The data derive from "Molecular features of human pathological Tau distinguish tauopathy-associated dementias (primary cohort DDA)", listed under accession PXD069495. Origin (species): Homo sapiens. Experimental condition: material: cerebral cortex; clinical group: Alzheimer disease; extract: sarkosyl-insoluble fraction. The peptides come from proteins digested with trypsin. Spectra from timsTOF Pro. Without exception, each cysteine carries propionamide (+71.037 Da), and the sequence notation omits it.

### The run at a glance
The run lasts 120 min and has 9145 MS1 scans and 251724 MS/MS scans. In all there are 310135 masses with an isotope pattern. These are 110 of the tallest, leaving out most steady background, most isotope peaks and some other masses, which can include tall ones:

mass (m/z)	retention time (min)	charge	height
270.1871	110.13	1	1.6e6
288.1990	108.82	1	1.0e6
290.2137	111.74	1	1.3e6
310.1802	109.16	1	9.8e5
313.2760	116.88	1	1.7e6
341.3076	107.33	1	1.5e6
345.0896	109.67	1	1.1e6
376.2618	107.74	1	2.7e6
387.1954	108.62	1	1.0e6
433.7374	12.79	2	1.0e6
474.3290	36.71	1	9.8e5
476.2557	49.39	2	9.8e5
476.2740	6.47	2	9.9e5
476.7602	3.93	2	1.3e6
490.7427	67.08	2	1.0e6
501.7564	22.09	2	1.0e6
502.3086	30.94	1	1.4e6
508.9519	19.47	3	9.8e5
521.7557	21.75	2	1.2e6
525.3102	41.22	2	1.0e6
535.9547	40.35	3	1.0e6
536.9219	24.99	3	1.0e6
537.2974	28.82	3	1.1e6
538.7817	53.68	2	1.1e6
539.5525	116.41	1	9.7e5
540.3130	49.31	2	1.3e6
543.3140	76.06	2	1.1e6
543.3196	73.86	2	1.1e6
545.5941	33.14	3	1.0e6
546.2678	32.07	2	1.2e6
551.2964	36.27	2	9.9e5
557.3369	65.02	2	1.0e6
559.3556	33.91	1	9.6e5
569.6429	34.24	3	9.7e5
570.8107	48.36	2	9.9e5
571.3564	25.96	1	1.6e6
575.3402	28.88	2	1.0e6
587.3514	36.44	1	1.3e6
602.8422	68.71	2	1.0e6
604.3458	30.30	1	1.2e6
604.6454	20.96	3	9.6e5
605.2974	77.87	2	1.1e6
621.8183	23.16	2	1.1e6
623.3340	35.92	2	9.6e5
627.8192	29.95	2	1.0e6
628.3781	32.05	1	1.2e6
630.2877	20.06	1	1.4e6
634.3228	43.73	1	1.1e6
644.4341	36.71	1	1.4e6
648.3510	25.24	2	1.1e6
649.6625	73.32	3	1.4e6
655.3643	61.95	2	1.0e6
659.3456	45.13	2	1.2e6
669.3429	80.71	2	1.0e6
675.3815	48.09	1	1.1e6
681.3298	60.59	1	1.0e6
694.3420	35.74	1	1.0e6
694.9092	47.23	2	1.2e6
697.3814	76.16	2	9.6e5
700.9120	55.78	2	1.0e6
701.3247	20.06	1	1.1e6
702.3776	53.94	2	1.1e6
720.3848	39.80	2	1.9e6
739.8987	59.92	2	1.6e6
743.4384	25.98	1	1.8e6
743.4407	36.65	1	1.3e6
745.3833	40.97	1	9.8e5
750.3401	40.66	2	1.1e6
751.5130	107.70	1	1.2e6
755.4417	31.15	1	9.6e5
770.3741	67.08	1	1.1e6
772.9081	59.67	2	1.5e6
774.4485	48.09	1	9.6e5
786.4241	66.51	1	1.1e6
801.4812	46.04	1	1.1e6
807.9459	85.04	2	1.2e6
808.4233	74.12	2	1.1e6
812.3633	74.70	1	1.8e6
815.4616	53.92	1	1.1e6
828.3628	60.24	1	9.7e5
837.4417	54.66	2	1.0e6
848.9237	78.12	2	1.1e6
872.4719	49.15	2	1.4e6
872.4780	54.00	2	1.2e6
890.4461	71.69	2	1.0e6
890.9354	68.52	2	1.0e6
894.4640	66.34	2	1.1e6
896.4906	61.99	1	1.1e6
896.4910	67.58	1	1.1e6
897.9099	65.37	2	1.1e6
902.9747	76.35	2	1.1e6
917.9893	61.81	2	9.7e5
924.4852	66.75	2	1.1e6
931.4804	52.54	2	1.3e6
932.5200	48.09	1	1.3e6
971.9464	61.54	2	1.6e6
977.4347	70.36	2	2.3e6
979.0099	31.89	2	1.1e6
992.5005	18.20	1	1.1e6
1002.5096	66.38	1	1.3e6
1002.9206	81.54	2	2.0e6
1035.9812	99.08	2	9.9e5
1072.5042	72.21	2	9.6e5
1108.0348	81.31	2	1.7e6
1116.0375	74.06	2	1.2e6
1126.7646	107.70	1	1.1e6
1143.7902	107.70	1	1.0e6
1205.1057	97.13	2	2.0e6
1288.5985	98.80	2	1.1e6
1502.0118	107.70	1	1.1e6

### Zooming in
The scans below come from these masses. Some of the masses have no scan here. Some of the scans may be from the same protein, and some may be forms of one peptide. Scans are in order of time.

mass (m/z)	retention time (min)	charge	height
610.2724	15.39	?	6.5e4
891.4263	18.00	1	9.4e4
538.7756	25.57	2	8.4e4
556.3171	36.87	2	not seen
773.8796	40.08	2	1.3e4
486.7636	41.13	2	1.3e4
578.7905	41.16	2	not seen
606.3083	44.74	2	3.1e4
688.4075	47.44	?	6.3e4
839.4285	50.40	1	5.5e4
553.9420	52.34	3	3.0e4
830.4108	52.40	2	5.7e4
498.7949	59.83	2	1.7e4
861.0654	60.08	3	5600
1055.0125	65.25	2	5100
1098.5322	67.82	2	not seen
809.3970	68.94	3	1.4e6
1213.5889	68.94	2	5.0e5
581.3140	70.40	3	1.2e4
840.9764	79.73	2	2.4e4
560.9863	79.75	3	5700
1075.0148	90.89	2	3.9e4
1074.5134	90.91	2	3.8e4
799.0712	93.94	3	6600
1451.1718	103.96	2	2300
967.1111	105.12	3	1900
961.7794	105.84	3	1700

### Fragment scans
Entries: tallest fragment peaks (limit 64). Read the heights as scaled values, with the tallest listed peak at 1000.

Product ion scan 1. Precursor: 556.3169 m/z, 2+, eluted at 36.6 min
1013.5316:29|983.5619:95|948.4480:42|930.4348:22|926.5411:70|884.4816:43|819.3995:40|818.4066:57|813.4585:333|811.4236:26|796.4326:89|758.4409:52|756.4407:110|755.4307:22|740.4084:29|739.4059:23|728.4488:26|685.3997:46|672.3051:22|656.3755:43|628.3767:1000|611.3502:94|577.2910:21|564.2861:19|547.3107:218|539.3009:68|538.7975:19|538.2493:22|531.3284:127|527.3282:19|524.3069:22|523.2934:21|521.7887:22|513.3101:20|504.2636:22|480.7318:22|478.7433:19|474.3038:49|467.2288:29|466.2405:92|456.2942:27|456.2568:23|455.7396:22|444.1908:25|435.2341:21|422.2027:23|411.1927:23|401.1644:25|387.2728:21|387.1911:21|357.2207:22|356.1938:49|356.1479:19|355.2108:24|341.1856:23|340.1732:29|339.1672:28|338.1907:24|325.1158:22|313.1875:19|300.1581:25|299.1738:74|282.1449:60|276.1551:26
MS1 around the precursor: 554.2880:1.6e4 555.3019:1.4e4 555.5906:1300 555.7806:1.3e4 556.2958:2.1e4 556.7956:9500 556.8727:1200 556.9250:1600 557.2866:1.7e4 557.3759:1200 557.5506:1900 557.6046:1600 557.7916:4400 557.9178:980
Ion assignments:
m/z 282.1449: b3-NH3
m/z 299.1738: b3
m/z 339.1672: b4-NH3
m/z 341.1856: internal PGSV
m/z 356.1938: b4
m/z 387.2728: y3
m/z 456.2942: y4-H2O
m/z 466.2405: b5-H2O
m/z 467.2288: b5-NH3
m/z 474.3038: y4
m/z 513.3101: y5-H2O
m/z 531.3284: y5
m/z 547.3107: p-H2O²⁺
m/z 564.2861: b6-NH3
m/z 611.3502: y6-NH3
m/z 628.3767: y6
m/z 739.4059: y7-NH3
m/z 756.4407: y7
m/z 796.4326: y8-NH3
m/z 813.4585: y8
m/z 926.5411: y9
m/z 983.5619: y10
Top hit: QGLGQPGSVLR, probability 0.99

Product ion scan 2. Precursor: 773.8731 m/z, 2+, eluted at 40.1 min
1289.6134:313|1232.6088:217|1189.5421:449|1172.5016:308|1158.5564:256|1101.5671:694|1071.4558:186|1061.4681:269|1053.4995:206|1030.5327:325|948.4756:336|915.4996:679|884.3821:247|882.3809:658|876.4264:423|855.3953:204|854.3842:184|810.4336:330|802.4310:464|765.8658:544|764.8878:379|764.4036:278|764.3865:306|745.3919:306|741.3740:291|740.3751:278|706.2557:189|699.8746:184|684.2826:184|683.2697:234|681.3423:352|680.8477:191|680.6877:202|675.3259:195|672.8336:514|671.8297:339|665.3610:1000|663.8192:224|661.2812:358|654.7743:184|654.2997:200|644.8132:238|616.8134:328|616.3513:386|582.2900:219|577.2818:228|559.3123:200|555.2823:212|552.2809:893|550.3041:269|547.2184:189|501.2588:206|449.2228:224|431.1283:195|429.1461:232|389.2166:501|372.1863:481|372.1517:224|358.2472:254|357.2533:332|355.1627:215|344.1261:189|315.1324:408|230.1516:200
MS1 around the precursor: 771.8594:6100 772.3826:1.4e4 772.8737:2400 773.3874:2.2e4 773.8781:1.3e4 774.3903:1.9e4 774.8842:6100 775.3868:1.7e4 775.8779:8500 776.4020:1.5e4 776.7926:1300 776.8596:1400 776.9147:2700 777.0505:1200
Ion assignments:
m/z 315.1324: b3
m/z 372.1863: y3-NH3
m/z 389.2166: y3
m/z 429.1461: b4-NH3
m/z 552.2809: y4
m/z 616.8134: y10²⁺
m/z 665.3610: y5
m/z 671.8297: y11-H2O²⁺
m/z 680.8477: y11²⁺
m/z 802.4310: y6
m/z 854.3842: a8
m/z 882.3809: b8
m/z 915.4996: y7
m/z 1030.5327: y8
m/z 1101.5671: y9
m/z 1232.6088: y10
Top hit: GEQMADLHLYNQK, probability 0.99

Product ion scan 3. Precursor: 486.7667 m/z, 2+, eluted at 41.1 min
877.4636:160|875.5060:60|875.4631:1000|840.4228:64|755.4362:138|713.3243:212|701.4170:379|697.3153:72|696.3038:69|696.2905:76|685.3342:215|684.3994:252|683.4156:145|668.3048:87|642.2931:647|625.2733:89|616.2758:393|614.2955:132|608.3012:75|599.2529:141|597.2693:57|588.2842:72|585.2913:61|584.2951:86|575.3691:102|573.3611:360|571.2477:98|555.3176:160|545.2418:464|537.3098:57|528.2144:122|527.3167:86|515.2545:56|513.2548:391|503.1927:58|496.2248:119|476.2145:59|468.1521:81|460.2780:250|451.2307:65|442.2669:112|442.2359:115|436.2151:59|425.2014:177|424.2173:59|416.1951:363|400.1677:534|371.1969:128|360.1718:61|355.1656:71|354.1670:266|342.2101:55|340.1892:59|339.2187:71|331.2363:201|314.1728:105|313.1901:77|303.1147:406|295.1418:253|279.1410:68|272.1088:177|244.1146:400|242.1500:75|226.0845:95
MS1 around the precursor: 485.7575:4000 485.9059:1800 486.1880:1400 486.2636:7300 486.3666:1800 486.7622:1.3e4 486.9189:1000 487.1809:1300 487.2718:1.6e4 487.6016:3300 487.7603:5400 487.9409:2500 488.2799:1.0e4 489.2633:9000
Ion assignments:
m/z 242.1500: internal QL
m/z 244.1146: a2
m/z 272.1088: b2
m/z 303.1147: internal CQ
m/z 314.1728: internal LEA
m/z 331.2363: y3
m/z 342.2101: y6-H2O²⁺
m/z 400.1677: b3
m/z 416.1951: internal CQL
m/z 442.2669: y4-H2O
m/z 460.2780: y4
m/z 496.2248: b4-NH3
m/z 513.2548: b4
m/z 545.2418: internal CQLE
m/z 573.3611: y5
m/z 614.2955: a5
m/z 625.2733: b5-NH3
m/z 642.2931: b5
m/z 683.4156: y6-H2O
m/z 684.3994: y6-NH3
m/z 685.3342: a6
m/z 696.3038: b6-NH3
m/z 701.4170: y6
m/z 713.3243: b6
m/z 875.4631: y7
Top hit: PCQLEALK, probability 0.99

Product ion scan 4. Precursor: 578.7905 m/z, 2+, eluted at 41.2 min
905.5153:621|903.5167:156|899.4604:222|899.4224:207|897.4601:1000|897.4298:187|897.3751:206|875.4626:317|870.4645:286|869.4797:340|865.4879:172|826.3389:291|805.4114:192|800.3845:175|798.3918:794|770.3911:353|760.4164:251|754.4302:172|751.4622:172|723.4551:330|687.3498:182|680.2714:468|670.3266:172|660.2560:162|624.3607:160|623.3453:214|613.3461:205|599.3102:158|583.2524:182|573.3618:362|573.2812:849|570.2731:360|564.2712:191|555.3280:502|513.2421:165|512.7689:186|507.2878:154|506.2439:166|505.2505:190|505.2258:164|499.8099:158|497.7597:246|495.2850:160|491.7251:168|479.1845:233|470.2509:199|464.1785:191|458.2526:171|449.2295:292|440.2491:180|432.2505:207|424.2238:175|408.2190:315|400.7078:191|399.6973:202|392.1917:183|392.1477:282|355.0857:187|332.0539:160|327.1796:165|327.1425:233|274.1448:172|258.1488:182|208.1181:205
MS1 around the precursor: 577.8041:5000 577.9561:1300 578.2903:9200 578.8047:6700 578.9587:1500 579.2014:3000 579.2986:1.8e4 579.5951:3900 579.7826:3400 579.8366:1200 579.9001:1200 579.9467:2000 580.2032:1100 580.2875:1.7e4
Ion assignments:
m/z 512.7689: y9-NH3²⁺
m/z 570.2731: p-NH3²⁺
m/z 573.3618: y5
m/z 680.2714: b6-NH3
m/z 826.3389: b7
m/z 875.4626: y7
m/z 897.3751: b8
Top hit: DS[Dehydrated]PCQLEALK, probability 0.20; alternatively D[Dehydrated]SPCQLEALK, probability 0.20; alternatively another sequence or form, probability 0.60

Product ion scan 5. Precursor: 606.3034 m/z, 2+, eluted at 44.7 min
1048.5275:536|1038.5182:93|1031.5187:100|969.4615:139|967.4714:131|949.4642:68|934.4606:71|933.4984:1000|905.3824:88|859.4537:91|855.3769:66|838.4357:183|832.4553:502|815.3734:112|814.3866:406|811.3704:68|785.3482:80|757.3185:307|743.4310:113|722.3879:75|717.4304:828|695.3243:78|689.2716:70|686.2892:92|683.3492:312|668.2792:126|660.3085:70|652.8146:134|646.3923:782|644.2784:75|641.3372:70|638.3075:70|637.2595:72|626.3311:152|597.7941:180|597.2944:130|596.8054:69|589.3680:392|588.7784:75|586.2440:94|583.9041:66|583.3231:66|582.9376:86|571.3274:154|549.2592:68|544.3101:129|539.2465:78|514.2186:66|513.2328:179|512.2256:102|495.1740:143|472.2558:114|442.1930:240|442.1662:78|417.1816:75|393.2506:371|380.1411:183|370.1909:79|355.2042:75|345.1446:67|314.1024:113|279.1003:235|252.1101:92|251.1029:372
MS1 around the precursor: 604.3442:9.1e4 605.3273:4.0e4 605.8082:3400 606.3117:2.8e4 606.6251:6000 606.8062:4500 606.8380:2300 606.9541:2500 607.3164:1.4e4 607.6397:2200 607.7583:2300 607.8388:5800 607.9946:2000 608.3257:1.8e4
Ion assignments:
m/z 251.1029: a2
m/z 279.1003: b2
m/z 380.1411: b3
m/z 393.2506: y3
m/z 495.1740: b4
m/z 589.3680: y5
m/z 597.2944: p-H2O²⁺
m/z 597.7941: p-NH3²⁺
m/z 646.3923: y6
m/z 717.4304: y7
m/z 832.4553: y8
m/z 933.4984: y9
m/z 1031.5187: y10-NH3
m/z 1048.5275: y10
Top hit: YDTDAGPVFVK, probability 0.99

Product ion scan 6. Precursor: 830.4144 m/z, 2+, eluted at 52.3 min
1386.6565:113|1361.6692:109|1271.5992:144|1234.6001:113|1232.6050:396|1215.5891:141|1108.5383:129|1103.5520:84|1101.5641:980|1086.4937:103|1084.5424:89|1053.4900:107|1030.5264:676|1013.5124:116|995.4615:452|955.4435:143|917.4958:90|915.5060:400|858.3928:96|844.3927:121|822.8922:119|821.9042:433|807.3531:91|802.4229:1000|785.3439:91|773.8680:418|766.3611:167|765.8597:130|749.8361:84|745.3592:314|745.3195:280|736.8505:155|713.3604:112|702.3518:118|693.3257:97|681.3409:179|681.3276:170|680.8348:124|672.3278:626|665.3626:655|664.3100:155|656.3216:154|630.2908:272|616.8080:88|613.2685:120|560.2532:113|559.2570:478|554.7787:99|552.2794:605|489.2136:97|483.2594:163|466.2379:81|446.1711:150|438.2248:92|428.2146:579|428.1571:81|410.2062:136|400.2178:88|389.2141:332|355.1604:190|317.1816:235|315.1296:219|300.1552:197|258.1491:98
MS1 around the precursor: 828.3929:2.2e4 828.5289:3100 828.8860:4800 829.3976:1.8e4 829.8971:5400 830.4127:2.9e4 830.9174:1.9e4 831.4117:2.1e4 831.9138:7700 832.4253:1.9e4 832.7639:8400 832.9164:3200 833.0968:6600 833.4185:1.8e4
Compared with scan 2, the neutral mass is about 113.08 Da heavier. The peaks in common include that scan's y5, y6, y7, y8, y9, y10, y10²⁺ and y11²⁺. Shifted by that mass: scan 2's b3 to 428.2146 (b4 here), b8 to 995.4615 (b9 here).
Ion assignments:
m/z 258.1491: y2-NH3
m/z 300.1552: b3
m/z 315.1296: internal GEQ
m/z 389.2141: y3
m/z 400.2178: a4
m/z 410.2062: b4-H2O
m/z 428.2146: b4
m/z 446.1711: internal GEQM
m/z 552.2794: y4
m/z 554.7787: b10²⁺
m/z 559.2570: b5
m/z 613.2685: b6-NH3
m/z 616.8080: y10²⁺
m/z 630.2908: b6
m/z 665.3626: y5
m/z 672.3278: y11-NH3²⁺
m/z 680.8348: y11²⁺
m/z 681.3409: y11²⁺ isotope
m/z 693.3257: b12²⁺
m/z 736.8505: y12-NH3²⁺
m/z 745.3195: b7
m/z 745.3592: y12²⁺
m/z 773.8680: y13²⁺
m/z 802.4229: y6
m/z 821.9042: p-NH3²⁺
m/z 858.3928: b8
m/z 915.5060: y7
m/z 995.4615: b9
m/z 1013.5124: y8-NH3
m/z 1030.5264: y8
m/z 1084.5424: y9-NH3
m/z 1101.5641: y9
m/z 1108.5383: b10
m/z 1215.5891: y10-NH3
m/z 1232.6050: y10
m/z 1271.5992: b11
Top hit: LGEQMADLHLYNQK, probability 0.99

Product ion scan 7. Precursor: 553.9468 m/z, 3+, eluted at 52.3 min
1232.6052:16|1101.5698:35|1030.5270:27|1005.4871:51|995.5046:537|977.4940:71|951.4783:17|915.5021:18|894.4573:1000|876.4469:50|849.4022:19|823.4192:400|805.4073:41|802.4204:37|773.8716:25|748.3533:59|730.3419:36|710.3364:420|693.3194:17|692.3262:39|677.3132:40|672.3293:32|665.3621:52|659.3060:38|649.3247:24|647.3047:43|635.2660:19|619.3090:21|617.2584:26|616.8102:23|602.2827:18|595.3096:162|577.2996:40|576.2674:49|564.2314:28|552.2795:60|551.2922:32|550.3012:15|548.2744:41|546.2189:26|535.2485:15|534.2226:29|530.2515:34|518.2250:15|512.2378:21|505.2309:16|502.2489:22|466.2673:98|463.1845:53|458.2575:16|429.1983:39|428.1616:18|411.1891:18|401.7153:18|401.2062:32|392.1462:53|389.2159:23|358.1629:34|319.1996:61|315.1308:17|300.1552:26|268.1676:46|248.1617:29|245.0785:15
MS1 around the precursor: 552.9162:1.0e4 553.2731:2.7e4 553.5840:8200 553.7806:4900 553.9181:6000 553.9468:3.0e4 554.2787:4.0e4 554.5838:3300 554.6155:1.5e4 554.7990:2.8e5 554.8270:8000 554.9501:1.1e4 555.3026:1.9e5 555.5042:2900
Same neutral mass as scan 6, at another charge and at about the same time. Shared peaks include that scan's y5, y6, y7, y8, y9, y10, y10²⁺ and y13²⁺.
Ion assignments:
m/z 300.1552: b3
m/z 389.2159: y3
m/z 401.7153: y6²⁺
m/z 411.1891: b4-NH3
m/z 458.2575: y7²⁺
m/z 535.2485: y4-NH3
m/z 548.2744: p-NH3³⁺
m/z 551.2922: y9²⁺
m/z 552.2795: y4
m/z 616.8102: y10²⁺
m/z 665.3621: y5
m/z 672.3293: y11-NH3²⁺
m/z 693.3194: b12²⁺
m/z 748.3533: b13-H2O²⁺
m/z 773.8716: y13²⁺
m/z 802.4204: y6
m/z 915.5021: y7
m/z 1030.5270: y8
m/z 1101.5698: y9
m/z 1232.6052: y10
Top hit: LGEQMADLHLYNQK, probability 0.90
Probably mixed in: ITALDEFATK [z=2] - y2 248.1617, y3 319.1996, y4 466.2673, y5 595.3096, y6 710.3364, y7 823.4192, y8 894.4573, y9 995.5046

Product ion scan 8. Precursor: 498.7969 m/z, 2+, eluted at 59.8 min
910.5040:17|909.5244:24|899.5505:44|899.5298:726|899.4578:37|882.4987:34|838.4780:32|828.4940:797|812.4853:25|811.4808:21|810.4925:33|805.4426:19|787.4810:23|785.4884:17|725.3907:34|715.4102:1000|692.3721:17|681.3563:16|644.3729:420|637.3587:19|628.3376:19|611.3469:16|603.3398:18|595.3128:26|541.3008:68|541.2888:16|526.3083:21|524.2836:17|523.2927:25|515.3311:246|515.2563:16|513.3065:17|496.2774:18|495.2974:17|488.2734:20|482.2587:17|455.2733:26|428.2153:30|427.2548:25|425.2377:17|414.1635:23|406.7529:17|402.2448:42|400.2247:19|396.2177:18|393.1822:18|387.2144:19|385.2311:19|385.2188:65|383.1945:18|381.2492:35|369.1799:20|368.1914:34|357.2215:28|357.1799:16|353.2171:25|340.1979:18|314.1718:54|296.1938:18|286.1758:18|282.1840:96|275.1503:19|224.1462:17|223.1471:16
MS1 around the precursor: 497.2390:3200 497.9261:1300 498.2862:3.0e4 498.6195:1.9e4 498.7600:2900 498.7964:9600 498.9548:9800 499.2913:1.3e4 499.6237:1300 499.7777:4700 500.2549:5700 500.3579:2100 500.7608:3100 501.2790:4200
Ion assignments:
m/z 282.1840: b3
m/z 314.1718: y5-NH3²⁺
m/z 353.2171: b4
m/z 357.1799: internal ELN
m/z 385.2188: y3-NH3
m/z 402.2448: y3
m/z 427.2548: internal LAEL
m/z 428.2153: internal AELN
m/z 482.2587: b5
m/z 515.3311: y4
m/z 644.3729: y5
m/z 715.4102: y6
m/z 805.4426: b8-NH3
m/z 810.4925: y7-H2O
m/z 828.4940: y7
m/z 882.4987: y8-NH3
m/z 899.5298: y8
Top hit: PALAELNLR, probability 0.99

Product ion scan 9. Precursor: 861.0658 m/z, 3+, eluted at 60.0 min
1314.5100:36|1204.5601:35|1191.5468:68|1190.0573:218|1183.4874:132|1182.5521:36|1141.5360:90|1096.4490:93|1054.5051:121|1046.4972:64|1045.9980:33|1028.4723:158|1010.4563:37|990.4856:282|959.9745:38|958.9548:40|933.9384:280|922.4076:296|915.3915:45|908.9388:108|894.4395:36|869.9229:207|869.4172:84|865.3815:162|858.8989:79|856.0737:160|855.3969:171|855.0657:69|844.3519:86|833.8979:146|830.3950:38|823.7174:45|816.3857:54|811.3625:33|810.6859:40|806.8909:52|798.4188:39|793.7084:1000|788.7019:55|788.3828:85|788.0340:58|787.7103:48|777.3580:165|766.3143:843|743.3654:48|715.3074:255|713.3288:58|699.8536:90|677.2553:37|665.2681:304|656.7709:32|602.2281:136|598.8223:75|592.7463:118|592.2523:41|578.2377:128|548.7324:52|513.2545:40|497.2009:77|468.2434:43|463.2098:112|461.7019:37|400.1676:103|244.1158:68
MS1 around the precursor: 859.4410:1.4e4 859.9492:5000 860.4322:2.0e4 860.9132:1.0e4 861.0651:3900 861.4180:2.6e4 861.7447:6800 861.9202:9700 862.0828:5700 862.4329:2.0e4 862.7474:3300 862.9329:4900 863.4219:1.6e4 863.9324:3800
Ion assignments:
m/z 400.1676: internal PCQ
m/z 461.7019: y8²⁺
m/z 463.2098: y3
m/z 548.7324: y9²⁺
m/z 578.2377: y4
m/z 592.2523: y10²⁺
m/z 602.2281: b5
m/z 656.7709: y11²⁺
m/z 665.2681: y5
m/z 699.8536: b12²⁺
m/z 713.3288: internal PCQLEA
m/z 715.3074: b6
m/z 743.3654: b13²⁺
m/z 766.3143: y6
m/z 777.3580: y13²⁺
m/z 793.7084: y20³⁺
m/z 830.3950: b14²⁺
m/z 833.8979: y14²⁺
m/z 844.3519: b7
m/z 855.0657: p-H2O³⁺
m/z 855.3969: p-NH3³⁺
m/z 858.8989: b15²⁺
m/z 865.3815: y7
m/z 869.4172: y15²⁺
m/z 915.3915: b8
m/z 922.4076: y8
m/z 933.9384: y16²⁺
m/z 958.9548: b17²⁺
m/z 990.4856: y17²⁺
m/z 1010.4563: b9-H2O
m/z 1028.4723: b9
m/z 1045.9980: y18-NH3²⁺
m/z 1046.4972: y18-NH3²⁺ isotope
m/z 1054.5051: y18²⁺
m/z 1096.4490: y9
m/z 1141.5360: y19²⁺
m/z 1183.4874: y10
m/z 1190.0573: y20²⁺
Top hit: DSPCQLEALKLESCGVTSDNCR, probability 0.99

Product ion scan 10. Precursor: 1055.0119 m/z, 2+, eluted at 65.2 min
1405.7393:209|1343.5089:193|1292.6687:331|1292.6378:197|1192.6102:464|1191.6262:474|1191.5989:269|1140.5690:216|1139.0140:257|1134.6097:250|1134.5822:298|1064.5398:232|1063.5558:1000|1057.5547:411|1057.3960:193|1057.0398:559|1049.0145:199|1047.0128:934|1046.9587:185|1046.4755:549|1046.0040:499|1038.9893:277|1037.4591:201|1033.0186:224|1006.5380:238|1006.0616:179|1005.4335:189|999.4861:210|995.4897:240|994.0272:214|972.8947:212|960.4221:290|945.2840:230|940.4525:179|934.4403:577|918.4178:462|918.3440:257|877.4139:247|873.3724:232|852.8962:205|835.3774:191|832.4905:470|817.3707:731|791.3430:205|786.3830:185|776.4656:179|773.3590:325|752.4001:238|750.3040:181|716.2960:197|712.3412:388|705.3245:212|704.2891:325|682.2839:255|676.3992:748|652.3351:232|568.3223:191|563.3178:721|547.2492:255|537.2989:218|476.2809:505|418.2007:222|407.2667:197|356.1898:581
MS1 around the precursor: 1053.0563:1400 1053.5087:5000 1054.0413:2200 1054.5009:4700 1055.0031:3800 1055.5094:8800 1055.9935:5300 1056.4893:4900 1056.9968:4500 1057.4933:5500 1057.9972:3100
Ion assignments:
m/z 356.1898: b3
m/z 476.2809: y4
m/z 563.3178: y5
m/z 676.3992: y6
m/z 704.2891: b5
m/z 817.3707: b6
m/z 832.4905: y8
m/z 877.4139: y16²⁺
m/z 918.4178: b7
m/z 934.4403: y17²⁺
m/z 1006.5380: y9
m/z 1046.0040: p-H2O²⁺
m/z 1046.4755: b9
m/z 1063.5558: y10
m/z 1134.5822: y11
m/z 1191.6262: y12
m/z 1292.6687: y13
m/z 1405.7393: y14
Top hit: LQNCCLTGAGCGVLSSTLR, probability 0.99

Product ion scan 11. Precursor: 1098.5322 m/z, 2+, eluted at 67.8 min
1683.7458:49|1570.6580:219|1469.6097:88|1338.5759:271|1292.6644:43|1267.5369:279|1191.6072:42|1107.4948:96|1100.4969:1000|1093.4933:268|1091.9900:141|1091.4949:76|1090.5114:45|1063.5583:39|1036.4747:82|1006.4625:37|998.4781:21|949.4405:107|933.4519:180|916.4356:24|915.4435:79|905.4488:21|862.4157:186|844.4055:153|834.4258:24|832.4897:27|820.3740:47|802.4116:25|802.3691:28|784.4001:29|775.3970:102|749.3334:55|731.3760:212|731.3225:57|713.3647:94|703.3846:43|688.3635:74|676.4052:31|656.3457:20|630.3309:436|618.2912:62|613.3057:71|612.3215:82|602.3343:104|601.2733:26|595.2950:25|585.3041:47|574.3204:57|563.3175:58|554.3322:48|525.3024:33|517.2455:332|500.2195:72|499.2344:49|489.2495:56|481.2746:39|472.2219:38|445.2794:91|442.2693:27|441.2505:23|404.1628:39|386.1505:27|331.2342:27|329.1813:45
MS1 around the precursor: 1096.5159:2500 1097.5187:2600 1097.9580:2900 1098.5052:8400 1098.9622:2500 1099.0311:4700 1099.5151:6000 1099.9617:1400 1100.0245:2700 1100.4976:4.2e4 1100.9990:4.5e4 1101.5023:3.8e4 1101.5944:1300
Compared with scan 10, the neutral mass is about 87.04 Da heavier. The peaks in common include scan 10's y5, y6, y8, y10, y12 and y13.
Ion assignments:
m/z 329.1813: b3
m/z 563.3175: y5
m/z 676.4052: y6
m/z 703.3846: y14²⁺
m/z 832.4897: y8
m/z 998.4781: y18²⁺
m/z 1063.5583: y10
m/z 1191.6072: y12
m/z 1292.6644: y13
Top hit: SLQNCCLTGAGCGVLSSTLR, probability 0.90

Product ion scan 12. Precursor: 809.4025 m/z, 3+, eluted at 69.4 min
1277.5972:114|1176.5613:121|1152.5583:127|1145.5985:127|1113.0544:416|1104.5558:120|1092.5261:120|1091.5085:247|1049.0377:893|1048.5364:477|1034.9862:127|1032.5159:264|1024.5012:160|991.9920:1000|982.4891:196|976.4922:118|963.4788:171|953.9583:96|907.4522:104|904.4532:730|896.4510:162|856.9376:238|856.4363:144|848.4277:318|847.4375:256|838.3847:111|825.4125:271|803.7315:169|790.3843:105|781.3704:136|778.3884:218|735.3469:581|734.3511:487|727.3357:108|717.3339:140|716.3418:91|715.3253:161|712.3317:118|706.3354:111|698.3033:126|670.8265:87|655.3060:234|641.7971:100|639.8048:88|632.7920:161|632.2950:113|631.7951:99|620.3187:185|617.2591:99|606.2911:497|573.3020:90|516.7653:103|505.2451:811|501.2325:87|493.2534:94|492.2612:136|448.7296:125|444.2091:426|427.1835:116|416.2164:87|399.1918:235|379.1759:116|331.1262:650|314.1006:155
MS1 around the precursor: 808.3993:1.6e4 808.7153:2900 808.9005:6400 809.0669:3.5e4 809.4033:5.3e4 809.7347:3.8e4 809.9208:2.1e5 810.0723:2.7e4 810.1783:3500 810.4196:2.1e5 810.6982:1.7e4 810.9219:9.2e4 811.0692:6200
Ion assignments:
m/z 314.1006: b3-NH3
m/z 331.1262: b3
m/z 416.2164: a4
m/z 427.1835: b4-NH3
m/z 444.2091: b4
m/z 501.2325: b5
m/z 505.2451: y4
m/z 516.7653: y9²⁺
m/z 573.3020: y10²⁺
m/z 606.2911: y5
m/z 632.2950: b12-H2O²⁺
m/z 632.7920: b12-NH3²⁺
m/z 698.3033: b7-NH3
m/z 715.3253: b7
m/z 716.3418: y6-H2O
m/z 717.3339: y6-NH3
m/z 734.3511: y6
m/z 778.3884: y13²⁺
m/z 781.3704: b15-H2O²⁺
m/z 790.3843: b15²⁺
m/z 803.7315: p-NH3³⁺
m/z 847.4375: y7
m/z 856.4363: y15²⁺
m/z 856.9376: y15²⁺ isotope
m/z 904.4532: y8
m/z 963.4788: y17²⁺
m/z 991.9920: y18²⁺
m/z 1032.5159: y9
m/z 1048.5364: y19²⁺
m/z 1049.0377: y19²⁺ isotope
m/z 1104.5558: y20-NH3²⁺
m/z 1113.0544: y20²⁺
m/z 1145.5985: y10
Top hit: SNELGDVGVHCVLQGLQTPSCK, probability 0.99

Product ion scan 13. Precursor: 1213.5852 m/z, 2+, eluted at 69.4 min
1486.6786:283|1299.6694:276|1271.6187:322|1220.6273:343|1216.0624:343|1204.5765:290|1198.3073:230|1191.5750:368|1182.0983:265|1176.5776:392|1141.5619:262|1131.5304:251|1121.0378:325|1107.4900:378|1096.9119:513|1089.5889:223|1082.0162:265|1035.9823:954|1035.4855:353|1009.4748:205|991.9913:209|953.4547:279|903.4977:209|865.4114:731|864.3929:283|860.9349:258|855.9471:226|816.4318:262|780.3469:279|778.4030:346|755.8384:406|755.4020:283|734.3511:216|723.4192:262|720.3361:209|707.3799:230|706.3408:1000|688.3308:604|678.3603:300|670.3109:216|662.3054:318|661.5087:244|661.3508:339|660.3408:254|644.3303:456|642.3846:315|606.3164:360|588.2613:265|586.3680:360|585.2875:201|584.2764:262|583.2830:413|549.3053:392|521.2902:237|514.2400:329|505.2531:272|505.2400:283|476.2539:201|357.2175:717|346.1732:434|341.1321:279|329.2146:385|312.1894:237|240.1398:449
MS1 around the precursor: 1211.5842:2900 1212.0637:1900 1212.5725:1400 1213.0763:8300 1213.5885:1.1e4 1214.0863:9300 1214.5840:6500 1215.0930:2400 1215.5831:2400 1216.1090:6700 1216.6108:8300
The same neutral mass as scan 12, at another charge and at about the same time. The peaks in common include that scan's y4, y6, y13²⁺ and y18²⁺.
Ion assignments:
m/z 505.2400: y4
m/z 734.3511: y6
m/z 778.4030: y13²⁺
m/z 991.9913: y18²⁺
m/z 1131.5304: b21-H2O²⁺
m/z 1204.5765: p-H2O²⁺
Top hit: SNELGDVGVHCVLQGLQTPSCK, probability 0.60; alternatively another sequence or form, probability 0.40

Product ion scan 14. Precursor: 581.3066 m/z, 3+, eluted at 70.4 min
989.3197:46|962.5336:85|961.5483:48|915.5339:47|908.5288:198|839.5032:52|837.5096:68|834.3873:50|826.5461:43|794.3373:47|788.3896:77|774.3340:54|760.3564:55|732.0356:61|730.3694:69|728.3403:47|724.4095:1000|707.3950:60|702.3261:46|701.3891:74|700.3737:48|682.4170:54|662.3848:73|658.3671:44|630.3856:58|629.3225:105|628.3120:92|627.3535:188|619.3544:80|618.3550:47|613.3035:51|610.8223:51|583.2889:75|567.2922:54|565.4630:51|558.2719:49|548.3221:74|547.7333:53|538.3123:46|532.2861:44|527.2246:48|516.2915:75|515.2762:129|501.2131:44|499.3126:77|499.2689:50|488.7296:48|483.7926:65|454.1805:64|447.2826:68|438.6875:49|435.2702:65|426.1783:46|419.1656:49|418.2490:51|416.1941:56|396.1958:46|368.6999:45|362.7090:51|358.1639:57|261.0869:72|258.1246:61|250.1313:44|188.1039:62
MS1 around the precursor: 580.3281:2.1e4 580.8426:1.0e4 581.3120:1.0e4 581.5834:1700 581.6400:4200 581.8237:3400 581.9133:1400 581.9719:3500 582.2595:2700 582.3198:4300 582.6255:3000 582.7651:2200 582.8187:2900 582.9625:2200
Ion assignments:
m/z 261.0869: b2-NH3
m/z 362.7090: y6²⁺
m/z 396.1958: y3-NH3
m/z 627.3535: y5
m/z 707.3950: y6-NH3
m/z 724.4095: y6
m/z 834.3873: b7
m/z 837.5096: y7
m/z 908.5288: y8
Top hit: NYLAEGWALPITHTR, probability 0.90

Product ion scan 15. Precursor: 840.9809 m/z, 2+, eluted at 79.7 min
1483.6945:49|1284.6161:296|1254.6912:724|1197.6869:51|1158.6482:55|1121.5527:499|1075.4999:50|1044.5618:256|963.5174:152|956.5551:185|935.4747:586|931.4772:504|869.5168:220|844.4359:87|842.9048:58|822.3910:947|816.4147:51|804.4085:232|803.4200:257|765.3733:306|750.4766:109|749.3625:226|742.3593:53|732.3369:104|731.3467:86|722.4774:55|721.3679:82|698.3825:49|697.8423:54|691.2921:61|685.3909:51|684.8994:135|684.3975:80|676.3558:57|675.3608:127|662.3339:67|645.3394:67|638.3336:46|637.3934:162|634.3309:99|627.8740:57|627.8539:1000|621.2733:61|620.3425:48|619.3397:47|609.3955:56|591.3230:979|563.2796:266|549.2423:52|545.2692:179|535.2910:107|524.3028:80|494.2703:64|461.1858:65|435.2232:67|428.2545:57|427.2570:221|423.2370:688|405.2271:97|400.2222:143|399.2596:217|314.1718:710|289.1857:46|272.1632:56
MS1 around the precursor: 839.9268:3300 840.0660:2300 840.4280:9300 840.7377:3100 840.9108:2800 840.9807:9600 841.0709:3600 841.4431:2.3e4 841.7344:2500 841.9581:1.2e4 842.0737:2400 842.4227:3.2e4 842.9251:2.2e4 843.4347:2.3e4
Ion assignments:
m/z 314.1718: b3
m/z 399.2596: a4
m/z 427.2570: b4
m/z 524.3028: b5
m/z 609.3955: a6
m/z 619.3397: y10-NH3²⁺
m/z 627.8539: y10²⁺
m/z 637.3934: b6
m/z 675.3608: y5
m/z 684.3975: y11²⁺
m/z 722.4774: a7
m/z 750.4766: b7
m/z 803.4200: y6
m/z 931.4772: y7
m/z 1044.5618: y8
m/z 1254.6912: y10
Top hit: AELLPLLQQCQVVR, probability 0.99

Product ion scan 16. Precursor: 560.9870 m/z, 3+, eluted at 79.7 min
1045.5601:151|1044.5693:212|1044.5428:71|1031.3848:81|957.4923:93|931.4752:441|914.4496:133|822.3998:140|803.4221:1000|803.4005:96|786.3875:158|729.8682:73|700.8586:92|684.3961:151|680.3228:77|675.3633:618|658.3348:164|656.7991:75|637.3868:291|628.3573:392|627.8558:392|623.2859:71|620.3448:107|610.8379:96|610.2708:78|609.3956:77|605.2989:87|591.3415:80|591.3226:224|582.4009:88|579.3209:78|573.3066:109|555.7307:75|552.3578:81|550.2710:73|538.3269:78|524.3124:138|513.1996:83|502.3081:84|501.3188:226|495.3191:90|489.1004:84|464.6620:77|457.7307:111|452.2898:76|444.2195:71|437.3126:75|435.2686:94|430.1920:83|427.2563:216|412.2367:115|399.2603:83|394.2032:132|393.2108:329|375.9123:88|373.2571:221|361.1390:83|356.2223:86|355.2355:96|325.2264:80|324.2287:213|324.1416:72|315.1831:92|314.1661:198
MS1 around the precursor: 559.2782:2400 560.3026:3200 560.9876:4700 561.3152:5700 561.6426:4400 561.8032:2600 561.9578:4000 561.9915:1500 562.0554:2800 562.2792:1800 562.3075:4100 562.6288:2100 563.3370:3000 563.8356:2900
Same neutral mass as scan 15, in a different charge state and at about the same time. Recurring here: that scan's b5, b6, y5, y6, y7, y8, y10²⁺ and y11²⁺.
Ion assignments:
m/z 314.1661: b3
m/z 324.2287: internal LLP
m/z 355.2355: internal LLQ
m/z 356.2223: y3-NH3
m/z 373.2571: y3
m/z 399.2603: a4
m/z 427.2563: b4
m/z 437.3126: internal LLPL
m/z 452.2898: internal PLLQ
m/z 457.7307: y7-NH3²⁺
m/z 501.3188: y4
m/z 524.3124: b5
m/z 579.3209: y9²⁺
m/z 609.3956: a6
m/z 627.8558: y10²⁺
m/z 628.3573: y10²⁺ isotope
m/z 637.3868: b6
m/z 658.3348: y5-NH3
m/z 675.3633: y5
m/z 684.3961: y11²⁺
m/z 786.3875: y6-NH3
m/z 803.4221: y6
m/z 914.4496: y7-NH3
m/z 931.4752: y7
m/z 1044.5693: y8
Top hit: AELLPLLQQCQVVR, probability 0.99

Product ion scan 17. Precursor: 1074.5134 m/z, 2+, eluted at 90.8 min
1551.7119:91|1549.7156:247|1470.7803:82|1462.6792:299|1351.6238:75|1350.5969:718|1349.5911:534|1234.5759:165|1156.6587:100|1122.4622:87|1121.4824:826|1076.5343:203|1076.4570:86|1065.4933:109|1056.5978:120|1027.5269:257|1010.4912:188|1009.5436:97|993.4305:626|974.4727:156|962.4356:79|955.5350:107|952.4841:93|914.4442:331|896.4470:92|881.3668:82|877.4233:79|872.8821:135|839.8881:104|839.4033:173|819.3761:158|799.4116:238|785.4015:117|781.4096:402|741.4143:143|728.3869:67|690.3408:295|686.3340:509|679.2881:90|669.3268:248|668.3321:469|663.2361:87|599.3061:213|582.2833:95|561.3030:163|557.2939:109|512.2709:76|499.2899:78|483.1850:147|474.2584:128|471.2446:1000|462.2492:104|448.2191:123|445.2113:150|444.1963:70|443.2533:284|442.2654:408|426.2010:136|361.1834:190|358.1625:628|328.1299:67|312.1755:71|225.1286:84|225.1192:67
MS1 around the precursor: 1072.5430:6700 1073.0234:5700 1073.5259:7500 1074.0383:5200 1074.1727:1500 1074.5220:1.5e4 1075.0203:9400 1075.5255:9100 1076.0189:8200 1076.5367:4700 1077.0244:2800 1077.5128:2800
Ion assignments:
m/z 225.1192: b2-H2O
m/z 358.1625: b3
m/z 361.1834: y3
m/z 442.2654: internal IQSL
m/z 443.2533: a4
m/z 448.2191: y4
m/z 471.2446: b4
m/z 561.3030: y5
m/z 582.2833: b5-NH3
m/z 599.3061: b5
m/z 668.3321: b6-H2O
m/z 686.3340: b6
m/z 690.3408: y6
m/z 781.4096: b7-H2O
m/z 799.4116: b7
m/z 819.3761: y7
m/z 839.4033: y14²⁺
m/z 896.4470: b8-H2O
m/z 914.4442: b8
m/z 993.4305: y8
m/z 1010.4912: b9-NH3
m/z 1027.5269: b9
m/z 1065.4933: p-H2O²⁺
m/z 1121.4824: y9
m/z 1234.5759: y10
m/z 1349.5911: y11
m/z 1350.5969: y11 isotope
m/z 1462.6792: y12
m/z 1549.7156: y13
Top hit: [Acetyl]-SLDIQSLDIQCEELSDAR, probability 0.99

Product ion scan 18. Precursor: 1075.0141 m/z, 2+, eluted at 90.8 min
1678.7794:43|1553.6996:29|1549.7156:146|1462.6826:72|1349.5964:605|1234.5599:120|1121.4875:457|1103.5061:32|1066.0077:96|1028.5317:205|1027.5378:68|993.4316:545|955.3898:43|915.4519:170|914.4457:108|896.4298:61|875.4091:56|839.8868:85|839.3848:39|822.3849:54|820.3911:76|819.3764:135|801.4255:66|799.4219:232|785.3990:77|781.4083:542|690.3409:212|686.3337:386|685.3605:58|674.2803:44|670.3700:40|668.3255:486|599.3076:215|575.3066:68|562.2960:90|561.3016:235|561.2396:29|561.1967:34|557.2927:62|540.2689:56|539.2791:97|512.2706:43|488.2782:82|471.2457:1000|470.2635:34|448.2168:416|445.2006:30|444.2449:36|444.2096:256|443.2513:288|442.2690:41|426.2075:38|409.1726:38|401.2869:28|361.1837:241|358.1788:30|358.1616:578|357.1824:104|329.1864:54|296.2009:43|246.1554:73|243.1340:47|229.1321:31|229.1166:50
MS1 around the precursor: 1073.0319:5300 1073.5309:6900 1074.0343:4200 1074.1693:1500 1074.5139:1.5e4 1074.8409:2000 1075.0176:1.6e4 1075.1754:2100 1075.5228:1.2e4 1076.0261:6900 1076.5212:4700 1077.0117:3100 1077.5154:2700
Compared with scan 17, this peptide measures about 1.00 Da heavier. The peaks in common include that scan's y7, y8, y9, y10, y11, y12, y13 and y14²⁺. Moved by the same mass: that scan's b8 to 915.4519, b9 to 1028.5317.
Ion assignments:
m/z 229.1321: y2-NH3
m/z 246.1554: y2
m/z 361.1837: y3
m/z 442.2690: internal IQSL
m/z 444.2096: internal DIQS
m/z 448.2168: y4
m/z 470.2635: internal LDIQ
m/z 561.1967: internal QCEE
m/z 561.2396: y9²⁺
m/z 561.3016: y5
m/z 690.3409: y6
m/z 819.3764: y7
m/z 839.3848: y14²⁺
m/z 915.4519: b8
m/z 993.4316: y8
m/z 1028.5317: b9
m/z 1066.0077: p-H2O²⁺
m/z 1121.4875: y9
m/z 1234.5599: y10
m/z 1349.5964: y11
m/z 1462.6826: y12
m/z 1549.7156: y13
Top hit: [Carbamyl]-SLDIQSLDIQCEELSDAR, probability 0.80; alternatively another sequence or form, probability 0.20

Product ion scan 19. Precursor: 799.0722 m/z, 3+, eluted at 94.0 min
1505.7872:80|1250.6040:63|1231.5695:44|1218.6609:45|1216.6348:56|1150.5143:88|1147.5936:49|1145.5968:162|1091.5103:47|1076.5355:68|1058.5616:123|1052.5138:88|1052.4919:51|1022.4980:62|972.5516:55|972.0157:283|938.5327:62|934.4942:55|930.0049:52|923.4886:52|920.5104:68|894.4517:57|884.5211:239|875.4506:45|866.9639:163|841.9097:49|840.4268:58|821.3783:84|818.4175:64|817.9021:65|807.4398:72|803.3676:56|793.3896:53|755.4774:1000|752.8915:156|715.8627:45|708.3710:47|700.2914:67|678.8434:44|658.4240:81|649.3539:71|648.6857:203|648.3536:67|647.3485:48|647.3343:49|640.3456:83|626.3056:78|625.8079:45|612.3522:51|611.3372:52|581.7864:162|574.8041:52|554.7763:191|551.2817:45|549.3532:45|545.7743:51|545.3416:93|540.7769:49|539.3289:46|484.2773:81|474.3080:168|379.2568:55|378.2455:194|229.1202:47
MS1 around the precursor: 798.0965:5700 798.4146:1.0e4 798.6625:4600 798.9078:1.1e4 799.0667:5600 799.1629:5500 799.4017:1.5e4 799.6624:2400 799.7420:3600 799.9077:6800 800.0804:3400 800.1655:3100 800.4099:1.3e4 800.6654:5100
Ion assignments:
m/z 378.2455: y7²⁺
m/z 474.3080: y4
m/z 484.2773: b4
m/z 545.3416: y5
m/z 647.3343: b5
m/z 658.4240: y6
m/z 678.8434: y13-H2O²⁺
m/z 755.4774: y7
m/z 793.3896: p-NH3³⁺
m/z 803.3676: b6-H2O
m/z 821.3783: b6
m/z 884.5211: y8
m/z 1058.5616: y9
m/z 1091.5103: b9-NH3
m/z 1145.5968: y10
m/z 1216.6348: y11
m/z 1250.6040: b11
Top hit: LQLEYCSLSAASCEPLASVLR, probability 0.99

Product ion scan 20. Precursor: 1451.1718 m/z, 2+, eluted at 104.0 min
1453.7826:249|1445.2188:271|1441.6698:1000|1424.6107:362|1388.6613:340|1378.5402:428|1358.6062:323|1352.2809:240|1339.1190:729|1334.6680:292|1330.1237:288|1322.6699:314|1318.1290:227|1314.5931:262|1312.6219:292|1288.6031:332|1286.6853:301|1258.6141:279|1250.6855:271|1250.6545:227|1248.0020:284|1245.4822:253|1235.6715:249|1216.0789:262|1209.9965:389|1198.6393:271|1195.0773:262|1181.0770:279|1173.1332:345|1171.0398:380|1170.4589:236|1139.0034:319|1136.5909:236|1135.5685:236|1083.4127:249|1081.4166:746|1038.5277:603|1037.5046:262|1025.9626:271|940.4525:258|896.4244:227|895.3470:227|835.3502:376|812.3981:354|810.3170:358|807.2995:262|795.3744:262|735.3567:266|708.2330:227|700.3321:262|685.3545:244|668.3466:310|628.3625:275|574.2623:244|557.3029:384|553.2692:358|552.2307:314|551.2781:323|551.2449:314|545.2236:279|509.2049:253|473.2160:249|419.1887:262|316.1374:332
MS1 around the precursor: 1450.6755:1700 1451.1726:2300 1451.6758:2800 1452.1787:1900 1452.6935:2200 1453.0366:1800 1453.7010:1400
Ion assignments:
m/z 551.2781: b5
Top hit: PEPVQYTHWNTHQPRYSGGCVAM[Oxidation]R, probability 0.20; alternatively QPGCLLEQ[Deamidated]LVLYDIYWSEEMEDR, probability 0.20; alternatively QPGCLLEQLVLYDIYWSEEMEDR via the M+1 peak, probability 0.15; alternatively another sequence or form, probability 0.45

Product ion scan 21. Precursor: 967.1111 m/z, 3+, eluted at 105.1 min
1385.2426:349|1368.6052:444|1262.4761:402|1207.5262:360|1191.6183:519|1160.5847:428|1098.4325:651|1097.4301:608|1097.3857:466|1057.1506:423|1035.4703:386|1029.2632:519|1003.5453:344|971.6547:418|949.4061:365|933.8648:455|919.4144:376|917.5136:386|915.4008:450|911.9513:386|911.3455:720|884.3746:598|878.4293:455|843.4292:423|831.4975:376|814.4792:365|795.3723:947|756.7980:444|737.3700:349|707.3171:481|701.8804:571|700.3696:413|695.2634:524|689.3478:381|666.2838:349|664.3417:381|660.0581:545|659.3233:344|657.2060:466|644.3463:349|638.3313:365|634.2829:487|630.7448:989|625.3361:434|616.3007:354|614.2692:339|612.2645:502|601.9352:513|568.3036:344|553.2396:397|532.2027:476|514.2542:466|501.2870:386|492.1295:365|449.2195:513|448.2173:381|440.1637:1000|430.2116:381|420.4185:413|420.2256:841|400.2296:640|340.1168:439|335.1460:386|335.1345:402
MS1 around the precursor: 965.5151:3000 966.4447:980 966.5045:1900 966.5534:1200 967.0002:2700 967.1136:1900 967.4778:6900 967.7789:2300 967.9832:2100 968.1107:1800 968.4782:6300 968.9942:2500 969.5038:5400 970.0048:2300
Ion assignments:
m/z 440.1637: b4
m/z 553.2396: b5
m/z 630.7448: y9²⁺
m/z 695.2634: y5
m/z 795.3723: b7
m/z 911.3455: y7
m/z 1097.4301: y8
m/z 1098.4325: y8 isotope
Top hit: [Gln->pyro-Glu]-QPGCLLEQLVLYDIYWSEEM[Oxidation]EDR, probability 0.90

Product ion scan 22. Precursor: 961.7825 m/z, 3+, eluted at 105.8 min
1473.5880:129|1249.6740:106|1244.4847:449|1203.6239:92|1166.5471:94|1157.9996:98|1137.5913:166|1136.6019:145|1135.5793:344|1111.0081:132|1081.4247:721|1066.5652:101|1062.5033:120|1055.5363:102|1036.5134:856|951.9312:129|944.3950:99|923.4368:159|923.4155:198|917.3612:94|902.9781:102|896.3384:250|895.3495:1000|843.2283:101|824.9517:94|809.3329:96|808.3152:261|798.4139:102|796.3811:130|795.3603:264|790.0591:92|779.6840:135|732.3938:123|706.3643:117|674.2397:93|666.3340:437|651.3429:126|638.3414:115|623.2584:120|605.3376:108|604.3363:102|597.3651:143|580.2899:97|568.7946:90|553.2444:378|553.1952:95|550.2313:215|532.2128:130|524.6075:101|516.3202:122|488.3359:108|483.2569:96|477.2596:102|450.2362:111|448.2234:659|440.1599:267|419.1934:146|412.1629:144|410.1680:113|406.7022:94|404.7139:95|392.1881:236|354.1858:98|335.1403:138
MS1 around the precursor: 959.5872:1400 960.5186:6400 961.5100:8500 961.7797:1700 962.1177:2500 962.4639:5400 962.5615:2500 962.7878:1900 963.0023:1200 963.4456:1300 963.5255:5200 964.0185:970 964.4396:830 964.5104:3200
Compared with scan 21, this peptide measures about 15.99 Da lighter. Shared peaks include scan 21's b4, b5 and b7. Shifted by that mass: that scan's y7 to 895.3495, y8 to 1081.4247.
Ion assignments:
m/z 412.1629: a4
m/z 419.1934: y3
m/z 440.1599: b4
m/z 532.2128: y4-H2O
m/z 550.2313: y4
m/z 553.2444: b5
m/z 666.3340: b6
m/z 795.3603: b7
m/z 808.3152: y6
m/z 809.3329: y12-H2O²⁺
m/z 895.3495: y7
m/z 923.4368: b8
m/z 1036.5134: b9
m/z 1081.4247: y8
m/z 1135.5793: b10
m/z 1244.4847: y9
Top hit: [Gln->pyro-Glu]-QPGCLLEQLVLYDIYWSEEMEDR, probability 0.99

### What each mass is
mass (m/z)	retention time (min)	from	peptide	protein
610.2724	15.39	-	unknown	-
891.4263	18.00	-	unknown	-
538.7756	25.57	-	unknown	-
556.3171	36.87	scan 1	QGLGQPGSVLR	RNH1
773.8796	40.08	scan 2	GEQMADLHLYNQK	FN3K
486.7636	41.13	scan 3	PCQLEALK	RNH1
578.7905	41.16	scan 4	DS[Dehydrated]PCQLEALK (only a guess)	RNH1, if the peptide is right
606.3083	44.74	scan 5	YDTDAGPVFVK	FN3K
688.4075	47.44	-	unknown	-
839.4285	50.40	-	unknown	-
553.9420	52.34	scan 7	LGEQMADLHLYNQK	FN3K
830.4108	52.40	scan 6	LGEQMADLHLYNQK	FN3K
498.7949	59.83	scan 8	PALAELNLR	RNH1
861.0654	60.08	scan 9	DSPCQLEALKLESCGVTSDNCR	RNH1
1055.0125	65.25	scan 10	LQNCCLTGAGCGVLSSTLR	RNH1
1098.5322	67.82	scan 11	SLQNCCLTGAGCGVLSSTLR	RNH1
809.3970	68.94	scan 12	SNELGDVGVHCVLQGLQTPSCK	RNH1
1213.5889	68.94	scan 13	SNELGDVGVHCVLQGLQTPSCK (uncertain)	RNH1, if the peptide is right
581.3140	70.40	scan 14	NYLAEGWALPITHTR	TRAPPC10
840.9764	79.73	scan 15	AELLPLLQQCQVVR	RNH1
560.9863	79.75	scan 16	AELLPLLQQCQVVR	RNH1
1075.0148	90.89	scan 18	[Carbamyl]-SLDIQSLDIQCEELSDAR (uncertain)	RNH1, if the peptide is right
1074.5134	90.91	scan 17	[Acetyl]-SLDIQSLDIQCEELSDAR	RNH1
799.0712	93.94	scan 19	LQLEYCSLSAASCEPLASVLR	RNH1
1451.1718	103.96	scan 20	PEPVQYTHWNTHQPRYSGGCVAM[Oxidation]R (only a guess)	-
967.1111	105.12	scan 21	[Gln->pyro-Glu]-QPGCLLEQLVLYDIYWSEEM[Oxidation]EDR	RNH1
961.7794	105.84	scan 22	[Gln->pyro-Glu]-QPGCLLEQLVLYDIYWSEEMEDR	RNH1

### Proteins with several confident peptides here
- Scans 1, 3, 8, 9, 10, 11, 12, 15, 16, 17, 19, 21 and 22: 11 peptides of Ribonuclease inhibitor (RNH1, P13489). These scans cover residues 2-19, 21-34, 56-86, 91-110, 147-167, 196-217, 363-373 and 424-446 of its 461 residues. Scans 4, 13 and 18 may belong here too.
- Scans 2, 5, 6 and 7: 3 peptides of Fructosamine-3-kinase (FN3K, Q9H479). These scans cover residues 31-41 and 103-116 of its 309 residues.